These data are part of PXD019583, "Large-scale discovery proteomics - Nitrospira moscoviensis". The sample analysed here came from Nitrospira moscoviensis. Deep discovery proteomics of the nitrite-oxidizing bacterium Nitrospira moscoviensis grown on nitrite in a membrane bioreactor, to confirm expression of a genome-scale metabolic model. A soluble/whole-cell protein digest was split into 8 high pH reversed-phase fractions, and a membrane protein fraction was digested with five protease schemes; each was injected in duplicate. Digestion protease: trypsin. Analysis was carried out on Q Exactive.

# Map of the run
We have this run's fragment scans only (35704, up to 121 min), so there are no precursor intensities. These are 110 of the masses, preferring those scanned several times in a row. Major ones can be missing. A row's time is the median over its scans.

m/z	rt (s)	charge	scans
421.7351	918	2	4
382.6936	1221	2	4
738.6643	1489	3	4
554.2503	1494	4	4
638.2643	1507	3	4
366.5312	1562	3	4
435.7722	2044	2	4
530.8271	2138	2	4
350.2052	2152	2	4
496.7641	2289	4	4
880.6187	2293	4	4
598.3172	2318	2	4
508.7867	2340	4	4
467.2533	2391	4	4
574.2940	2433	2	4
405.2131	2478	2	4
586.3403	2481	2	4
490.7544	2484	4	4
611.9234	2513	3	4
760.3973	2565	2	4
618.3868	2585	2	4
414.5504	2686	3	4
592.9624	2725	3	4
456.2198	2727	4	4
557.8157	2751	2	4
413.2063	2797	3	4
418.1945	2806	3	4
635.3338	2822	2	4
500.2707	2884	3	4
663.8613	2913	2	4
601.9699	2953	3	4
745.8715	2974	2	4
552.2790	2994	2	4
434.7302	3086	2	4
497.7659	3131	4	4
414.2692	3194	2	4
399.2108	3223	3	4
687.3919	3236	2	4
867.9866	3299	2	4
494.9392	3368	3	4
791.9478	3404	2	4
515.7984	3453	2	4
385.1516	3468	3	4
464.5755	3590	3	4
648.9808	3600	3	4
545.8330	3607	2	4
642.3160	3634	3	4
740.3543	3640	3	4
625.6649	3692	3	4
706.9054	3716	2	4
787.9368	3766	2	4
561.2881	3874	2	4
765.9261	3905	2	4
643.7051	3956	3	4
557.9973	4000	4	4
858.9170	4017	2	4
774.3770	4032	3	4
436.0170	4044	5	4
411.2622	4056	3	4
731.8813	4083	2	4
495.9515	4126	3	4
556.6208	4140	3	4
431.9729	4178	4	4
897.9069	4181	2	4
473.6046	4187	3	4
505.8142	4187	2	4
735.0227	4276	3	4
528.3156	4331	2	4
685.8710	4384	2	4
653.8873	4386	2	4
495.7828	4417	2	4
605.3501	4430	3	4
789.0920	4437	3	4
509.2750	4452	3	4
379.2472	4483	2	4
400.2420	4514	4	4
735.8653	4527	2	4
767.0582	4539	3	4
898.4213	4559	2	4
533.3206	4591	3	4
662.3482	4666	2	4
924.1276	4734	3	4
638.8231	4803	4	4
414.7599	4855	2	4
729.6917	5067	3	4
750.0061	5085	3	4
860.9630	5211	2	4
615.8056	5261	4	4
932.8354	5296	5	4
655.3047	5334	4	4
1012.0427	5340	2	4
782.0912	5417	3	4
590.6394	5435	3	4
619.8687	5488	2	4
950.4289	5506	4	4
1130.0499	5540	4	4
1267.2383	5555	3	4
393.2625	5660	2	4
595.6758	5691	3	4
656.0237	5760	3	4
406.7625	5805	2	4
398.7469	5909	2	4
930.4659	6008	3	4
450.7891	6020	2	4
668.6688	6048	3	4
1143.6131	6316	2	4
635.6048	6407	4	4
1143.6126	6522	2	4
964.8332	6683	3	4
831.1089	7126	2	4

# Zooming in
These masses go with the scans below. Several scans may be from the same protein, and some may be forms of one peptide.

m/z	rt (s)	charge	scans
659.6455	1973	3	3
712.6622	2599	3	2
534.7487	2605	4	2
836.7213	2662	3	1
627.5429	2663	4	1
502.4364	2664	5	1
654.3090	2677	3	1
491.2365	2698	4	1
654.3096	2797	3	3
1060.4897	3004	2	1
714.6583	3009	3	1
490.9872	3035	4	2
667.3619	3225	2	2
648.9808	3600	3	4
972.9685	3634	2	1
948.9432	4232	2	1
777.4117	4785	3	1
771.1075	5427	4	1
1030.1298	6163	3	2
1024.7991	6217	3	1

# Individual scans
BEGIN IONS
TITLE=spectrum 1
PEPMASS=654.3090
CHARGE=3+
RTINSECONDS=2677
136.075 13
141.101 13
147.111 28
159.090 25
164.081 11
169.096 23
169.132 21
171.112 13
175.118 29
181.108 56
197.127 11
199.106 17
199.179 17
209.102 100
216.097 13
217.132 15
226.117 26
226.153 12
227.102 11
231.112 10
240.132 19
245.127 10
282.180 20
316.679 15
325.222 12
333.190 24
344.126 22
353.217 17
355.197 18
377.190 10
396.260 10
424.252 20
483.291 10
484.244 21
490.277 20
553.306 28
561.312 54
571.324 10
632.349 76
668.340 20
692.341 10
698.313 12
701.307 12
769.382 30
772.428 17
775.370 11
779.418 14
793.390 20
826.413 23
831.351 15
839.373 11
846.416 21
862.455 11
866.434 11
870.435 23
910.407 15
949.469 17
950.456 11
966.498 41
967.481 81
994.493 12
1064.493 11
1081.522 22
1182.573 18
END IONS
Proposed peptide: KPEKPMDPQAM[Oxidation]MEVWK, probability 85%
Explained peaks: 147.111 is y1; 159.090 is W immonium; 169.096 is b3-H2O²⁺; 226.153 is b2; 333.190 is y2; 355.197 is b3; 483.291 is b4; 561.312 is y4; 692.341 is y5; 826.413 is b7; 839.373 is y6; 846.416 is y7-CH4SO; 910.407 is y7

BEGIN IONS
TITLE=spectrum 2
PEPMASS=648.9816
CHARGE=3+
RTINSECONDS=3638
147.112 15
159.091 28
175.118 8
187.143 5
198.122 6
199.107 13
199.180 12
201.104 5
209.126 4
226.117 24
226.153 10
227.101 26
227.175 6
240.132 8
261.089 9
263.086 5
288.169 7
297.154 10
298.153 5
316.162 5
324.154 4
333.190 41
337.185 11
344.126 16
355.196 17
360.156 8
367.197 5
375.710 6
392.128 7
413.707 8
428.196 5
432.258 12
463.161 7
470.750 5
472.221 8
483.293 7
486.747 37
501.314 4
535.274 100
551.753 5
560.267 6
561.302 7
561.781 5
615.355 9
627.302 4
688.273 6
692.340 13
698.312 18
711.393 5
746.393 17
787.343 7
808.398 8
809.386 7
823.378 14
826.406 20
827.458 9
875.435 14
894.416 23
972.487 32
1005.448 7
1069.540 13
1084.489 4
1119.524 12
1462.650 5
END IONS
Compared with scan 1, the neutral mass is about 15.98 Da lighter. The peaks in common include scan 1's b2, b3, b4, b7, y1, y2, y4 and y5. Shifted by that mass: that scan's y6 to 823.378, y7 to 894.416.
Proposed peptide: KPEKPMDPQAMMEVWK, probability 99%
Explained peaks: 147.112 is y1; 159.091 is W immonium; 209.126 is b2-NH3; 226.153 is b2; 297.154 is PQA internal; 316.162 is y2-NH3; 333.190 is y2; 337.185 is b3-H2O; 344.126 is PMD internal; 355.196 is b3; 360.156 is MEV internal; 392.128 is MME internal; 413.707 is b7²⁺; 428.196 is PQAM internal; 432.258 is y3; 472.221 is KPMD internal; 483.293 is b4; 551.753 is y9-NH3²⁺; 560.267 is y9²⁺; 561.302 is y4; 561.781 is b10²⁺; 627.302 is b11²⁺; 688.273 is PQAMME internal; 692.340 is y5; 698.312 is PEKPMD internal; 808.398 is b7-H2O; 809.386 is b7-NH3; 823.378 is y6; 826.406 is b7; 894.416 is y7; 1005.448 is y8-NH3; 1119.524 is y9; 1462.650 is y12

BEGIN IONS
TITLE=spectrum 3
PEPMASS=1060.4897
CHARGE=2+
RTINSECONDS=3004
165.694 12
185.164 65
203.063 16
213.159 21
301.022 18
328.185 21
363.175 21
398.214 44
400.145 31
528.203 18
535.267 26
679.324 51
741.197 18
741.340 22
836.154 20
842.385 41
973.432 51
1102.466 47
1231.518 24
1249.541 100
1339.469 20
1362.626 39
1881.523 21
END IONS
Proposed peptide: LVDSNTQIFEMYGSHGHGK, probability 99%
Explained peaks: 185.164 is a2; 213.159 is b2; 328.185 is b3; 398.214 is y4; 535.267 is y5; 679.324 is y7; 741.340 is b7-NH3; 842.385 is y8; 973.432 is y9; 1102.466 is y10; 1231.518 is y11-H2O; 1249.541 is y11; 1362.626 is y12

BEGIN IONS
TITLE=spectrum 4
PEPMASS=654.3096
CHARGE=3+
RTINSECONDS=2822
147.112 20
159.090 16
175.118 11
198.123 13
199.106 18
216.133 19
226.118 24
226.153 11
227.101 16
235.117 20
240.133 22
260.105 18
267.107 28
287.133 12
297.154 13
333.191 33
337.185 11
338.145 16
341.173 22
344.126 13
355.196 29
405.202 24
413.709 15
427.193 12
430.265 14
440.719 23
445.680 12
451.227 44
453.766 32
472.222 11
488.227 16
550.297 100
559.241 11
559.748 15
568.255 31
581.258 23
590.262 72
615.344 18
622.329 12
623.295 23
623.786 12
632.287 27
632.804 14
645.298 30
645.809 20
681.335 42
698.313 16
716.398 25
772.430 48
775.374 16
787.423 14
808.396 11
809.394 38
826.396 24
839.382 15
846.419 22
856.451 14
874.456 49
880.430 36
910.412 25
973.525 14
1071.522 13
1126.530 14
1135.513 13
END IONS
The same precursor as scan 1, but 2 min later. A modification may sit on another residue here, which would move the fragments between the two sites. The peaks in common include scan 1's b2, b3, y1, y2, y6 and y7.
Proposed peptide: KPEKPMDPQAMM[Oxidation]EVWK, probability 60% / KPEKPMDPQAM[Oxidation]MEVWK, probability 30%
Explained peaks under the best match: 147.112 is y1; 159.090 is W immonium; 226.153 is b2; 333.191 is y2; 337.185 is b3-H2O; 355.196 is b3; 405.202 is b7-NH3²⁺; 413.709 is b7²⁺; 559.748 is y9-NH3²⁺; 775.374 is y6-CH4SO; 808.396 is b7-H2O; 809.394 is b7-NH3; 839.382 is y6; 846.419 is y7-CH4SO; 910.412 is y7; 1071.522 is y9-CH4SO; 1135.513 is y9

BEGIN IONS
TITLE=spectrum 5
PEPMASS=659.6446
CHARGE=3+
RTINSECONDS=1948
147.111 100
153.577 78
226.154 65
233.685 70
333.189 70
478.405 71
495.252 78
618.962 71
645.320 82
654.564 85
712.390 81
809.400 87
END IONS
Proposed peptide: KPEKPM[Oxidation]DPQAM[Oxidation]MEVWK, probability 20% / KPEKPMDPQAM[Oxidation]M[Oxidation]EVWK, probability 20% / KPEKPM[Oxidation]DPQAMM[Oxidation]EVWK, probability 15%
Explained peaks under the best match: 147.111 is y1; 226.154 is b2; 333.189 is y2

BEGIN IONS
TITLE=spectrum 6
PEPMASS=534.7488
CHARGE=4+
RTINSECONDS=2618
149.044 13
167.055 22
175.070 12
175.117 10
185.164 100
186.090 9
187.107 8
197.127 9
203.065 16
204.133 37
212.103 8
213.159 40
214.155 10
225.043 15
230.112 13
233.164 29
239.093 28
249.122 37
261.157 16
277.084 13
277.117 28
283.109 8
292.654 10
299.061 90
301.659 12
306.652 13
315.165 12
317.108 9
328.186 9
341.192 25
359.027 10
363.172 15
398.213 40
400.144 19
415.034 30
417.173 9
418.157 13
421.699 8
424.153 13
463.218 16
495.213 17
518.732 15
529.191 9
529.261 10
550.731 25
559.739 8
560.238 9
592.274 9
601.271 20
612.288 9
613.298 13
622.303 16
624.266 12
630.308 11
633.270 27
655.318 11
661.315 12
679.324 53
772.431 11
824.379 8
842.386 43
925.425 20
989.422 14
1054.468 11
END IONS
Relative to scan 3, this peptide measures about 16.00 Da heavier. The peaks in common include scan 3's b2, b3, y4, y7 and y8. Moved by the same mass: scan 3's y9 to 989.422.
Proposed peptide: LVDSNTQIFEM[Oxidation]YGSHGHGK, probability 99%
Explained peaks: 175.070 is DS-CO internal; 185.164 is a2; 187.107 is y2-NH3; 203.065 is DS internal; 204.133 is y2; 212.103 is TQ-H2O internal; 213.159 is b2; 230.112 is TQ internal; 233.164 is IF-CO internal; 249.122 is FE-CO internal; 261.157 is IF internal; 277.084 is EM[Oxidation] internal; 277.117 is FE internal; 317.108 is DSN internal; 328.186 is b3; 341.192 is y3; 398.213 is y4; 418.157 is DSNT internal; 421.699 is y8²⁺; 424.153 is FEM[Oxidation] internal; 463.218 is y9-CH4SO²⁺; 495.213 is y9²⁺; 529.261 is b5; 550.731 is y10-H2O²⁺; 559.739 is y10²⁺; 560.238 is y10²⁺ M+1; 601.271 is y11-CH4SO²⁺; 622.303 is y6; 624.266 is y11-H2O²⁺; 630.308 is b6; 633.270 is y11²⁺; 661.315 is y7-H2O; 679.324 is y7; 824.379 is y8-H2O; 842.386 is y8; 925.425 is y9-CH4SO; 989.422 is y9; 1054.468 is y10-CH4SO

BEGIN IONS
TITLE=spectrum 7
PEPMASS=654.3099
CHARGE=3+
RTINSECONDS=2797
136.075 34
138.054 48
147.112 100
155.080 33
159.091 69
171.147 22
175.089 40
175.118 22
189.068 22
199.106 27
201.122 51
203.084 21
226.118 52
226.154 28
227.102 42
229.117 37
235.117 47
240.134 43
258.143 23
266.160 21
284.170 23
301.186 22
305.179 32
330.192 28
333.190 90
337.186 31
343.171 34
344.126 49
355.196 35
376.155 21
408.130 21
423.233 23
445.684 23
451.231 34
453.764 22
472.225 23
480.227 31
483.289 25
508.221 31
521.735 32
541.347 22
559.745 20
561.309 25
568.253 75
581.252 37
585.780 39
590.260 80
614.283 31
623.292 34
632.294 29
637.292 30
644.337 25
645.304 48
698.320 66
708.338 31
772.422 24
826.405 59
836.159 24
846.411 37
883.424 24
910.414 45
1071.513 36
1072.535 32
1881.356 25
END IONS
The same precursor as scan 1, but 2 min later. A modification may sit on another residue here, which would move the fragments between the two sites. The peaks in common include scan 1's b2, b3, b4, b7, y1, y2, y4 and y7.
Proposed peptide: KPEKPMDPQAMM[Oxidation]EVWK, probability 95%
Explained peaks: 147.112 is y1; 159.091 is W immonium; 226.154 is b2; 333.190 is y2; 337.186 is b3-H2O; 344.126 is PMD internal; 355.196 is b3; 376.155 is M[Oxidation]EV internal; 483.289 is b4; 559.745 is y9-NH3²⁺; 561.309 is y4; 644.337 is y5-CH4SO; 708.338 is y5; 826.405 is b7; 846.411 is y7-CH4SO; 910.414 is y7

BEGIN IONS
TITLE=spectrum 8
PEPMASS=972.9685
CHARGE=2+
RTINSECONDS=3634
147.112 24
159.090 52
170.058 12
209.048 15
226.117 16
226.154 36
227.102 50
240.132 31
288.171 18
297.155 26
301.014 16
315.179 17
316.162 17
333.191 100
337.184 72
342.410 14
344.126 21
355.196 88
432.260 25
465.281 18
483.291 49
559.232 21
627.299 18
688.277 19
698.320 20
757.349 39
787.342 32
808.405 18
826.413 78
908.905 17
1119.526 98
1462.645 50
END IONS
The same neutral mass as scan 2, in a different charge state and at about the same time. The peaks in common include that scan's b4, b7, b11²⁺, y1, y2, y3, y9 and y12.
Proposed peptide: KPEKPMDPQAMMEVWK, probability 95% / PKEKPMDPQAMMEVWK, probability 5%
Explained peaks under the best match: 147.112 is y1; 159.090 is W immonium; 226.117 is PQ internal; 226.154 is b2; 227.102 is PE internal; 297.155 is PQA internal; 315.179 is y2-H2O; 316.162 is y2-NH3; 333.191 is y2; 337.184 is b3-H2O; 344.126 is PMD internal; 355.196 is b3; 432.260 is y3; 465.281 is b4-H2O; 483.291 is b4; 559.232 is PQAMM internal; 627.299 is b11²⁺; 688.277 is PQAMME internal; 698.320 is PEKPMD internal; 757.349 is b13²⁺; 808.405 is b7-H2O; 826.413 is b7; 1119.526 is y9; 1462.645 is y12

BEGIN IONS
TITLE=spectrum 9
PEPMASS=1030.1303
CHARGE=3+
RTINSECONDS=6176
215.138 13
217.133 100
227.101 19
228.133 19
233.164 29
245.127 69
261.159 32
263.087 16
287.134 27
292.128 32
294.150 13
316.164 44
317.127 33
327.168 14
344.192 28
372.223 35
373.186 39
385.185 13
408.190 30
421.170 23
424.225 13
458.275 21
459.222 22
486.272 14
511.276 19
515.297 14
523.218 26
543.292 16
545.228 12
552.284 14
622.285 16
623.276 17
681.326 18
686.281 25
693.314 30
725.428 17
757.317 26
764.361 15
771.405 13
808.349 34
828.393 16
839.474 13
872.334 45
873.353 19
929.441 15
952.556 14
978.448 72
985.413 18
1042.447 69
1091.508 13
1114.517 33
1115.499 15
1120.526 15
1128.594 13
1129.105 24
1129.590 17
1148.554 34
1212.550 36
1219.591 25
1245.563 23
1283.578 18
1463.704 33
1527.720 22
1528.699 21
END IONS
Proposed peptide: FLYQEFTGQMMGQPFAGIGIDAYDNM[Oxidation]K, probability 99%
Explained peaks: 228.133 is GIG internal; 233.164 is a2; 261.159 is b2; 287.134 is TGQ internal; 294.150 is y2; 316.164 is PFA internal; 317.127 is GQM internal; 344.192 is y3-CH4SO; 373.186 is QPF internal; 408.190 is y3; 421.170 is YQE internal; 424.225 is b3; 459.222 is y4-CH4SO; 486.272 is PFAGI internal; 523.218 is y4; 543.292 is PFAGIG internal; 552.284 is b4; 622.285 is y5-CH4SO; 681.326 is b5; 686.281 is y5; 757.317 is y6; 764.361 is y14²⁺; 808.349 is y7-CH4SO; 828.393 is b6; 872.334 is y7; 929.441 is b7; 978.448 is y9-CH4SO; 985.413 is y8; 1042.447 is y9; 1114.517 is b9; 1148.554 is y11-CH4SO; 1212.550 is y11; 1219.591 is y12-CH4SO; 1245.563 is b10; 1283.578 is y12; 1527.720 is y14

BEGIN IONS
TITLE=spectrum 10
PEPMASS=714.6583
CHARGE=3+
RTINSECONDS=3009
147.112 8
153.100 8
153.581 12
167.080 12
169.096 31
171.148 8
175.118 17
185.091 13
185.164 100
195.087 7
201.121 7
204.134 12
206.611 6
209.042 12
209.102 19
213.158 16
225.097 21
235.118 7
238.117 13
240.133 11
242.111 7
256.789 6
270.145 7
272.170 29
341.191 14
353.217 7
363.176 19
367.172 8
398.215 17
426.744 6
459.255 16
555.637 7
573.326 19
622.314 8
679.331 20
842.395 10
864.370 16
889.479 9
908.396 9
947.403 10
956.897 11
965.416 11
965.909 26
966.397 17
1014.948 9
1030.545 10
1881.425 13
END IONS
Against scan 3, this peptide measures about 21.99 Da heavier. The peaks in common include that scan's b2, y4, y7 and y8.
Proposed peptide: LVDSNTQIFEMYGSHGHGK plus a sodium ion in place of a proton (+21.982 Da), site not determined, probability 90%
Explained peaks: 147.112 is y1; 185.164 is a2; 204.134 is y2; 213.158 is b2; 341.191 is y3; 398.215 is y4; 622.314 is y6; 679.331 is y7; 842.395 is y8; 864.370 is y15²⁺; 956.897 is y17-NH3²⁺; 965.416 is y17²⁺; 1014.948 is y18²⁺

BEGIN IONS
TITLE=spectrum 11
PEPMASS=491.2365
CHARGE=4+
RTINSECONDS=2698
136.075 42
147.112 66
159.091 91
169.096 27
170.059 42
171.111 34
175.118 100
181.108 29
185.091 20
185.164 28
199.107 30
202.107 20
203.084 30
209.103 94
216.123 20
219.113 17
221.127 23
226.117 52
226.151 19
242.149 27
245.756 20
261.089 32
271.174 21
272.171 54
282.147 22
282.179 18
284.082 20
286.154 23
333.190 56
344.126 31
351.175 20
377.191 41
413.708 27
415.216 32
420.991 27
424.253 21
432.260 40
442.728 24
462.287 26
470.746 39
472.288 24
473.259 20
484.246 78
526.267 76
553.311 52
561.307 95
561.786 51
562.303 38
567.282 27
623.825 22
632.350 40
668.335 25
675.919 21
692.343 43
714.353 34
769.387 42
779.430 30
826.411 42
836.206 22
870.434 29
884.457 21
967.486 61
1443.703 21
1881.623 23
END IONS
Proposed peptide: KPEKPMDPQAM[Oxidation]MEVWK with an M+1 precursor, probability 98%
Explained peaks: 147.112 is y1; 159.091 is W immonium; 169.096 is b3-H2O²⁺; 226.151 is b2; 242.149 is b4²⁺; 333.190 is y2; 344.126 is PMD internal; 351.175 is b9³⁺; 413.708 is b7²⁺; 432.260 is y3; 526.267 is b9²⁺; 561.307 is y4; 561.786 is b10²⁺; 692.343 is y5; 826.411 is b7

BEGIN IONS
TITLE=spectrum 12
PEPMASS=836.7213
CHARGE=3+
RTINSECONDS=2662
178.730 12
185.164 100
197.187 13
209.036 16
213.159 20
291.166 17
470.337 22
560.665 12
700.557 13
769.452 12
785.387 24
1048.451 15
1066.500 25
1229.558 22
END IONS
Proposed peptide: LVDSNTQIFEMYGSHGHGKDSGK with an M+1 precursor, probability 55%
Explained peaks: 185.164 is a2; 213.159 is b2; 291.166 is y3; 785.387 is y8; 1066.500 is y11; 1229.558 is y12

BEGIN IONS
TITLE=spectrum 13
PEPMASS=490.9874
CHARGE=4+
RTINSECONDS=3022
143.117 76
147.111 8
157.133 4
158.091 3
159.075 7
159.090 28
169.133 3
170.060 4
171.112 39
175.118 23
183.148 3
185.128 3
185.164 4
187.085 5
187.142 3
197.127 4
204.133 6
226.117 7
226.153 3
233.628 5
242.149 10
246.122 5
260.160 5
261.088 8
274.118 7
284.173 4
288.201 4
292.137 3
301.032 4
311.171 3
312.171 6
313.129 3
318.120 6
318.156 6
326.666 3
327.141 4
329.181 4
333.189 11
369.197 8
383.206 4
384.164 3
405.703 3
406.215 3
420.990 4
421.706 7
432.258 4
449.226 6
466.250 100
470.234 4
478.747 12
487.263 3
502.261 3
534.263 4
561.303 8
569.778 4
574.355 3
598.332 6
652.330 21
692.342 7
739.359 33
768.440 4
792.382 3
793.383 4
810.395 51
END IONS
Same neutral mass as scan 7, at another charge, but 4 min later. A modification may sit on another residue here, which would move the fragments between the two sites. Shared peaks include scan 7's b2, y1, y2 and y4.
Proposed peptide: KPEKPM[Oxidation]DPQAMMEVWK, probability 99%
Explained peaks: 147.111 is y1; 159.090 is W immonium; 226.153 is b2; 242.149 is b4²⁺; 333.189 is y2; 421.706 is b7²⁺; 432.258 is y3; 470.234 is b8²⁺; 534.263 is b9²⁺; 561.303 is y4; 569.778 is b10²⁺; 692.342 is y5

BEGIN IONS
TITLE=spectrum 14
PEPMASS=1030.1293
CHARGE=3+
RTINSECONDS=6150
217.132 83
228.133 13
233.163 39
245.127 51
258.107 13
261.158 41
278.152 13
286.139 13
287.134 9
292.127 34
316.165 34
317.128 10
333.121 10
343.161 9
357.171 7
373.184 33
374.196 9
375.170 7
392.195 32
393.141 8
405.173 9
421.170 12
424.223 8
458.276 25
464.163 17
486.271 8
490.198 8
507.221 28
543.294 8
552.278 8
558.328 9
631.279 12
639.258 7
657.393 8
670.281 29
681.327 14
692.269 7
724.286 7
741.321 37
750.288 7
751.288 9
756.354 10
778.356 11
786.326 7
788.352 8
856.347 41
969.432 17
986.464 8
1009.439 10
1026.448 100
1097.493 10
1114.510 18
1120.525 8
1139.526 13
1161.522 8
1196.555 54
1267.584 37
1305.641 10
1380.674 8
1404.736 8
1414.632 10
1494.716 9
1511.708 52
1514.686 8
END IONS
The same precursor as scan 9 and at about the same time. A modification may sit on another residue here, which would move the fragments between the two sites. The peaks in common include that scan's b2, b3, b4, b5 and b9.
Proposed peptide: FLYQEFTGQM[Oxidation]MGQPFAGIGIDAYDNMK, probability 85% / FLYQEFTGQMM[Oxidation]GQPFAGIGIDAYDNMK, probability 15%
Explained peaks under the best match: 217.132 is PF-CO internal; 228.133 is GIG internal; 233.163 is a2; 245.127 is PF internal; 258.107 is QE internal; 261.158 is b2; 278.152 is y2; 286.139 is GID internal; 287.134 is TGQ internal; 292.127 is YQ internal; 316.165 is PFA internal; 317.128 is MGQ internal; 333.121 is GQM[Oxidation] internal; 373.184 is QPF internal; 375.170 is y3-NH3; 392.195 is y3; 393.141 is YDN internal; 405.173 is QEF internal; 421.170 is YQE internal; 424.223 is b3; 464.163 is GQM[Oxidation]M internal; 486.271 is PFAGI internal; 490.198 is y4-NH3; 507.221 is y4; 552.278 is b4; 670.281 is y5; 681.327 is b5; 724.286 is y6-NH3; 741.321 is y6; 756.354 is y14²⁺; 856.347 is y7; 969.432 is y8; 986.464 is b8; 1009.439 is y9-NH3; 1026.448 is y9; 1097.493 is b9-NH3; 1114.510 is b9; 1139.526 is y10; 1196.555 is y11; 1267.584 is y12; 1414.632 is y25²⁺; 1511.708 is y14

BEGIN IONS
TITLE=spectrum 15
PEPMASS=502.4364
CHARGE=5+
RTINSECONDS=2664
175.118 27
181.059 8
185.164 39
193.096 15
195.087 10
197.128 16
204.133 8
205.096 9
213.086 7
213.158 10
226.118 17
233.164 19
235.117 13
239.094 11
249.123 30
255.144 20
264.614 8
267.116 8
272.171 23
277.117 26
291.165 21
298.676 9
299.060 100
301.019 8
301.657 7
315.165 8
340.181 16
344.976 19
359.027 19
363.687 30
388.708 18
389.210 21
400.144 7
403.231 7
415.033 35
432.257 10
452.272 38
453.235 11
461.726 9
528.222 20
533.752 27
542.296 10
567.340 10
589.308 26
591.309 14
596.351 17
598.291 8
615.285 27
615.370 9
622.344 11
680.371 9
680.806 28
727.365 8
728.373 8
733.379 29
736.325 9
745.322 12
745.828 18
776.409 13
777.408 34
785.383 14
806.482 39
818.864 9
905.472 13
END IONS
Proposed peptide: LVDSNTQIFEMYGSHGHGKDSGK with an M+1 precursor, probability 98%
Explained peaks: 185.164 is a2; 195.087 is y4-NH3²⁺; 204.133 is y2; 213.158 is b2; 291.165 is y3; 461.726 is y9²⁺; 533.752 is y11²⁺; 591.309 is y6; 615.285 is y12²⁺; 680.806 is y13²⁺; 728.373 is y7; 736.325 is y14-H2O²⁺; 745.322 is y14²⁺; 745.828 is y14²⁺ M+1; 785.383 is y8; 818.864 is y15²⁺

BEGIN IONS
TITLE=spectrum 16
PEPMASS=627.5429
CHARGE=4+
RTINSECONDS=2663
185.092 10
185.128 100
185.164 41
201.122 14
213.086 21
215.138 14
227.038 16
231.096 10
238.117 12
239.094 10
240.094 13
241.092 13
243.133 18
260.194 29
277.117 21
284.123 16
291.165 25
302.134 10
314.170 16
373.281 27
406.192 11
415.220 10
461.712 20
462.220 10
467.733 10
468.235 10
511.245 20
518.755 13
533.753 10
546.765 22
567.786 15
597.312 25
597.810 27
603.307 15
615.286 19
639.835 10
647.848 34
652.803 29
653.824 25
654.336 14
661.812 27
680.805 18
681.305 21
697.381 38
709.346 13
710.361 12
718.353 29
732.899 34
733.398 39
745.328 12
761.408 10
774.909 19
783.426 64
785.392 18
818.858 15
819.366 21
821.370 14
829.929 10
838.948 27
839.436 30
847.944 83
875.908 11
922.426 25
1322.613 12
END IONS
Relative to scan 6, the neutral mass is about 371.18 Da heavier. Moved by the same mass, divided by the ion's charge: scan 6's y9²⁺ to 680.805 (y13²⁺ here), y10²⁺ to 745.328 (y14²⁺ here), y11²⁺ to 818.858 (y15²⁺ here).
Proposed peptide: LVDSNTQIFEMYGSHGHGKDSGK, probability 90%
Explained peaks: 185.164 is a2; 291.165 is y3; 406.192 is y4; 415.220 is b4; 511.245 is b5-H2O; 533.753 is y11²⁺; 615.286 is y12²⁺; 680.805 is y13²⁺; 681.305 is y13²⁺ M+1; 710.361 is y7-H2O; 745.328 is y14²⁺; 785.392 is y8; 818.858 is y15²⁺; 819.366 is y15²⁺ M+1

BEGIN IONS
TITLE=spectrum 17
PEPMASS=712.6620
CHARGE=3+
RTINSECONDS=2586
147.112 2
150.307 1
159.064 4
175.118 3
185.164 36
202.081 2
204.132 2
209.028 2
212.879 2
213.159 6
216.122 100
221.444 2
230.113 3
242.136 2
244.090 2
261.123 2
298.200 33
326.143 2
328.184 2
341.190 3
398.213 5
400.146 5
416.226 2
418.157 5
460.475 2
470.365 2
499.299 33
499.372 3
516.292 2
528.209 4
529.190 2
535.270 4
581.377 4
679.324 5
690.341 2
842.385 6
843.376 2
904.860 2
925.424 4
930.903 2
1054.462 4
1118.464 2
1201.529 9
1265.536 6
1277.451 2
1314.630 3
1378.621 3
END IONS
Same neutral mass as scan 6, at another charge. Recurring here: scan 6's b2, b3, y2, y3, y4, y7 and y8.
Proposed peptide: LVDSNTQIFEM[Oxidation]YGSHGHGK, probability 99%
Explained peaks: 147.112 is y1; 185.164 is a2; 204.132 is y2; 213.159 is b2; 328.184 is b3; 341.190 is y3; 398.213 is y4; 418.157 is DSNT internal; 535.270 is y5; 679.324 is y7; 842.385 is y8; 925.424 is y9-CH4SO; 1054.462 is y10-CH4SO; 1118.464 is y10; 1201.529 is y11-CH4SO; 1265.536 is y11; 1378.621 is y12

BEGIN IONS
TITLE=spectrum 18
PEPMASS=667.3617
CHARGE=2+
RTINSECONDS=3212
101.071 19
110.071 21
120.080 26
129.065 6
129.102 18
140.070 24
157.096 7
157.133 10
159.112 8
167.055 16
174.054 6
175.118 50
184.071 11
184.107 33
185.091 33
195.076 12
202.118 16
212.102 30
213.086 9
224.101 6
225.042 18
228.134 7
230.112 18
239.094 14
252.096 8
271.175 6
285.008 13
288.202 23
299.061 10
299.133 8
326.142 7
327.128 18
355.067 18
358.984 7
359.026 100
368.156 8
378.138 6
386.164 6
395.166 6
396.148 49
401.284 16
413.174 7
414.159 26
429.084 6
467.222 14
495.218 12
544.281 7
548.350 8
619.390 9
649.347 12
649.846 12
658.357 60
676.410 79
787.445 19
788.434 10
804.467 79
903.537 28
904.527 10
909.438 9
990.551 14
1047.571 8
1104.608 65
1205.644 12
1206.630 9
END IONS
Proposed peptide: QTGGSVQGAFLLR, probability 99%
Explained peaks: 101.071 is a1; 120.080 is F immonium; 129.065 is GA internal; 175.118 is y1; 202.118 is a2; 212.102 is b2-H2O; 213.086 is b2-NH3; 228.134 is VQ internal; 230.112 is b2; 271.175 is y2-NH3; 288.202 is y2; 326.142 is b4-H2O; 327.128 is b4-NH3; 401.284 is y3; 413.174 is b5-H2O; 414.159 is b5-NH3; 548.350 is y4; 619.390 is y5; 658.357 is precursor-H2O²⁺; 676.410 is y6; 787.445 is y7-NH3; 804.467 is y7; 903.537 is y8; 1104.608 is y11

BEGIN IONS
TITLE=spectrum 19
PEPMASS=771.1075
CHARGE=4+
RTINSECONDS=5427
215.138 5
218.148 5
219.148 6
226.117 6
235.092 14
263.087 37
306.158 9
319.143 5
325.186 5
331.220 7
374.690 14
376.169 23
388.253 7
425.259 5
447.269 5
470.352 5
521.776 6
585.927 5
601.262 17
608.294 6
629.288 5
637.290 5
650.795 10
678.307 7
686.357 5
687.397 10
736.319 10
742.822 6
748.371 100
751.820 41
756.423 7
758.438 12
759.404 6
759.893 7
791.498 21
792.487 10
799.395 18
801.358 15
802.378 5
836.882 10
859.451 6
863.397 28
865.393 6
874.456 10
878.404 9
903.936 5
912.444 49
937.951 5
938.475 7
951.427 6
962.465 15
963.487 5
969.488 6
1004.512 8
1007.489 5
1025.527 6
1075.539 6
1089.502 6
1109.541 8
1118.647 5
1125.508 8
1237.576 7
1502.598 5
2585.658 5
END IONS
Proposed peptide: GHFGEHAFGFNVSDVATAGAFVDPSNQFR, probability 90%
Explained peaks: 374.690 is y6²⁺; 601.262 is b11²⁺; 650.795 is b12²⁺; 736.319 is b7; 742.822 is b14-H2O²⁺; 748.371 is y6; 751.820 is b14²⁺; 801.358 is b15²⁺; 836.882 is b16²⁺; 863.397 is y7; 878.404 is b17-H2O²⁺; 951.427 is b19²⁺; 962.465 is y8; 1109.541 is y9; 1237.576 is y11

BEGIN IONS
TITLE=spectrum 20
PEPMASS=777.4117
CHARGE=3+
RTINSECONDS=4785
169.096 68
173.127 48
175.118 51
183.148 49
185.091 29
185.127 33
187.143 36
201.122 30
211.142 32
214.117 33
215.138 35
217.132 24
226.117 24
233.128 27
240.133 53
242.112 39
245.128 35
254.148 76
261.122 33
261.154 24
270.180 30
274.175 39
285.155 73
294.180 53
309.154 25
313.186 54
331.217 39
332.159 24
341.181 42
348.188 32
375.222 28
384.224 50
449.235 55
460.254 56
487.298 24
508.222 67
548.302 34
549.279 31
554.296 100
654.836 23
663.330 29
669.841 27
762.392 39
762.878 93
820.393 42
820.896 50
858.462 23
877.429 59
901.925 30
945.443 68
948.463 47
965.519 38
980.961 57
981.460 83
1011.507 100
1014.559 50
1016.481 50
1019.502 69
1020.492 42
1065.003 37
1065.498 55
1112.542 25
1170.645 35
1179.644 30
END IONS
Proposed peptide: GGVAVKPWSTLTLAADVDVTSNK with an M+1 precursor, probability 99%
Explained peaks: 214.117 is b3; 261.154 is y2; 270.180 is VAV internal; 285.155 is b4; 348.188 is y3; 384.224 is b5; 449.235 is y4; 548.302 is y5; 663.330 is y6; 762.392 is y7; 877.429 is y8; 948.463 is y9; 965.519 is b10-H2O; 1019.502 is y10; 1179.644 is b12-H2O

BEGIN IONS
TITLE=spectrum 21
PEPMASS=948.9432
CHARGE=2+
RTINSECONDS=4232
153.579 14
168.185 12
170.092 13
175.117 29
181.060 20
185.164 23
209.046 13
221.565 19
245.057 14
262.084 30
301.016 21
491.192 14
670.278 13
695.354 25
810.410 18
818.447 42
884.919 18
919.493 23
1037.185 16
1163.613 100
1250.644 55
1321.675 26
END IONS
Proposed peptide: NM[Oxidation]QDAASPFTPTAGFGIR, probability 90%
Explained peaks: 175.117 is y1; 245.057 is b2-NH3; 262.084 is b2; 670.278 is b7-CH4SO; 818.447 is y8; 919.493 is y9; 1163.613 is y11; 1250.644 is y12; 1321.675 is y13

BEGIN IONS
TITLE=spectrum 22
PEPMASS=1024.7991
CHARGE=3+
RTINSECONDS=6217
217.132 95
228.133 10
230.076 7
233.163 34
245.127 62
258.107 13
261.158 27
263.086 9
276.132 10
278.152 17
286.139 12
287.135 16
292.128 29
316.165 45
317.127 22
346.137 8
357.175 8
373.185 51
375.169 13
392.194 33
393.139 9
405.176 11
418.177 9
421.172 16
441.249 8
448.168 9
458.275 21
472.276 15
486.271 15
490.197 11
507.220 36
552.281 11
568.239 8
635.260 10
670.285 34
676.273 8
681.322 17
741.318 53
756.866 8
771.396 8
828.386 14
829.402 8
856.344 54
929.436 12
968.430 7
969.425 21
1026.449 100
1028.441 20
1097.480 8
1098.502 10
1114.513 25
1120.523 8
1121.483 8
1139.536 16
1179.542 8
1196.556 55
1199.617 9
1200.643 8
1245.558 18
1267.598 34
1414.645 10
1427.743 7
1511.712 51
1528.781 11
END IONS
Compared with scan 14, this peptide measures about 15.99 Da lighter. Recurring here: that scan's y6, y7, y8, y9, y10, y11, y12 and y14.
Proposed peptide: FLYQEFTGQMMGQPFAGIGIDAYDNMK, probability 99%
Explained peaks: 217.132 is PF-CO internal; 228.133 is GIG internal; 230.076 is DN internal; 233.163 is a2; 245.127 is PF internal; 258.107 is QE internal; 261.158 is b2; 263.086 is MM internal; 276.132 is FAG internal; 278.152 is y2; 286.139 is GID internal; 287.135 is TGQ internal; 292.128 is YQ internal; 316.165 is PFA internal; 317.127 is GQM internal; 357.175 is GIDA internal; 373.185 is QPF internal; 375.169 is y3-NH3; 392.194 is y3; 393.139 is YDN internal; 405.176 is QEF internal; 418.177 is TGQM internal; 421.172 is YQE internal; 448.168 is GQMM internal; 486.271 is PFAGI internal; 490.197 is y4-NH3; 507.220 is y4; 552.281 is b4; 568.239 is YQEF internal; 670.285 is y5; 681.322 is b5; 741.318 is y6; 828.386 is b6; 856.344 is y7; 929.436 is b7; 969.425 is y8; 1026.449 is y9; 1097.480 is b9-NH3; 1114.513 is b9; 1139.536 is y10; 1179.542 is y11-NH3; 1196.556 is y11; 1245.558 is b10; 1267.598 is y12; 1414.645 is y13; 1511.712 is y14

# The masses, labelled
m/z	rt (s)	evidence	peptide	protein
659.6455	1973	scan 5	KPEKPM[Oxidation]DPQAM[Oxidation]MEVWK (only a guess)	DUF1579 domain-containing protein (A0A0K2G7H0), if the peptide is right
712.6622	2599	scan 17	LVDSNTQIFEM[Oxidation]YGSHGHGK	DUF1579 domain-containing protein (A0A0K2G7H0)
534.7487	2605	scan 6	LVDSNTQIFEM[Oxidation]YGSHGHGK	DUF1579 domain-containing protein (A0A0K2G7H0)
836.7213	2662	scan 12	LVDSNTQIFEMYGSHGHGKDSGK with an M+1 precursor (uncertain)	DUF1579 domain-containing protein (A0A0K2G7H0), if the peptide is right
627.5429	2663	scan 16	LVDSNTQIFEMYGSHGHGKDSGK	DUF1579 domain-containing protein (A0A0K2G7H0)
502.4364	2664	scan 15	LVDSNTQIFEMYGSHGHGKDSGK with an M+1 precursor	DUF1579 domain-containing protein (A0A0K2G7H0)
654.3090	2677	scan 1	KPEKPMDPQAM[Oxidation]MEVWK	DUF1579 domain-containing protein (A0A0K2G7H0)
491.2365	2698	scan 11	KPEKPMDPQAM[Oxidation]MEVWK with an M+1 precursor	DUF1579 domain-containing protein (A0A0K2G7H0)
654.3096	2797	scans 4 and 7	KPEKPMDPQAMM[Oxidation]EVWK	DUF1579 domain-containing protein (A0A0K2G7H0)
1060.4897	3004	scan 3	LVDSNTQIFEMYGSHGHGK	DUF1579 domain-containing protein (A0A0K2G7H0)
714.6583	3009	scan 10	LVDSNTQIFEMYGSHGHGK with a sodium ion in place of a proton (+21.982 Da); the site is not settled	DUF1579 domain-containing protein (A0A0K2G7H0)
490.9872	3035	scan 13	KPEKPM[Oxidation]DPQAMMEVWK	DUF1579 domain-containing protein (A0A0K2G7H0)
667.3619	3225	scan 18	QTGGSVQGAFLLR	PorV/PorQ family protein (A0A0K2GCV8)
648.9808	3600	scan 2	KPEKPMDPQAMMEVWK	DUF1579 domain-containing protein (A0A0K2G7H0)
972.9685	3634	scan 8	KPEKPMDPQAMMEVWK	DUF1579 domain-containing protein (A0A0K2G7H0)
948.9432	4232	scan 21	NM[Oxidation]QDAASPFTPTAGFGIR	PorV/PorQ family protein (A0A0K2GCV8)
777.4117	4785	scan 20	GGVAVKPWSTLTLAADVDVTSNK with an M+1 precursor	PorV/PorQ family protein (A0A0K2GCV8)
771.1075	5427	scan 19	GHFGEHAFGFNVSDVATAGAFVDPSNQFR	PorV/PorQ family protein (A0A0K2GCV8)
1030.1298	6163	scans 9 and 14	FLYQEFTGQMMGQPFAGIGIDAYDNM[Oxidation]K	DUF1579 domain-containing protein (A0A0K2G7H0)
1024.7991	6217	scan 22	FLYQEFTGQMMGQPFAGIGIDAYDNMK	DUF1579 domain-containing protein (A0A0K2G7H0)

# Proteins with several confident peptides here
- Scans 1, 2, 3, 4, 6, 7, 8, 9, 10, 11, 13, 14, 15, 16, 17 and 22: 4 peptides of DUF1579 domain-containing protein (NITMOv2_0449, A0A0K2G7H0). These scans cover residues 26-41, 91-117 and 168-190 of its 203 residues. Scans 5 and 12 may belong here too.
- Scans 18, 19, 20 and 21: 4 peptides of PorV/PorQ family protein (NITMOv2_2288, A0A0K2GCV8). These scans cover residues 121-162, 267-289 and 322-339 of its 368 residues.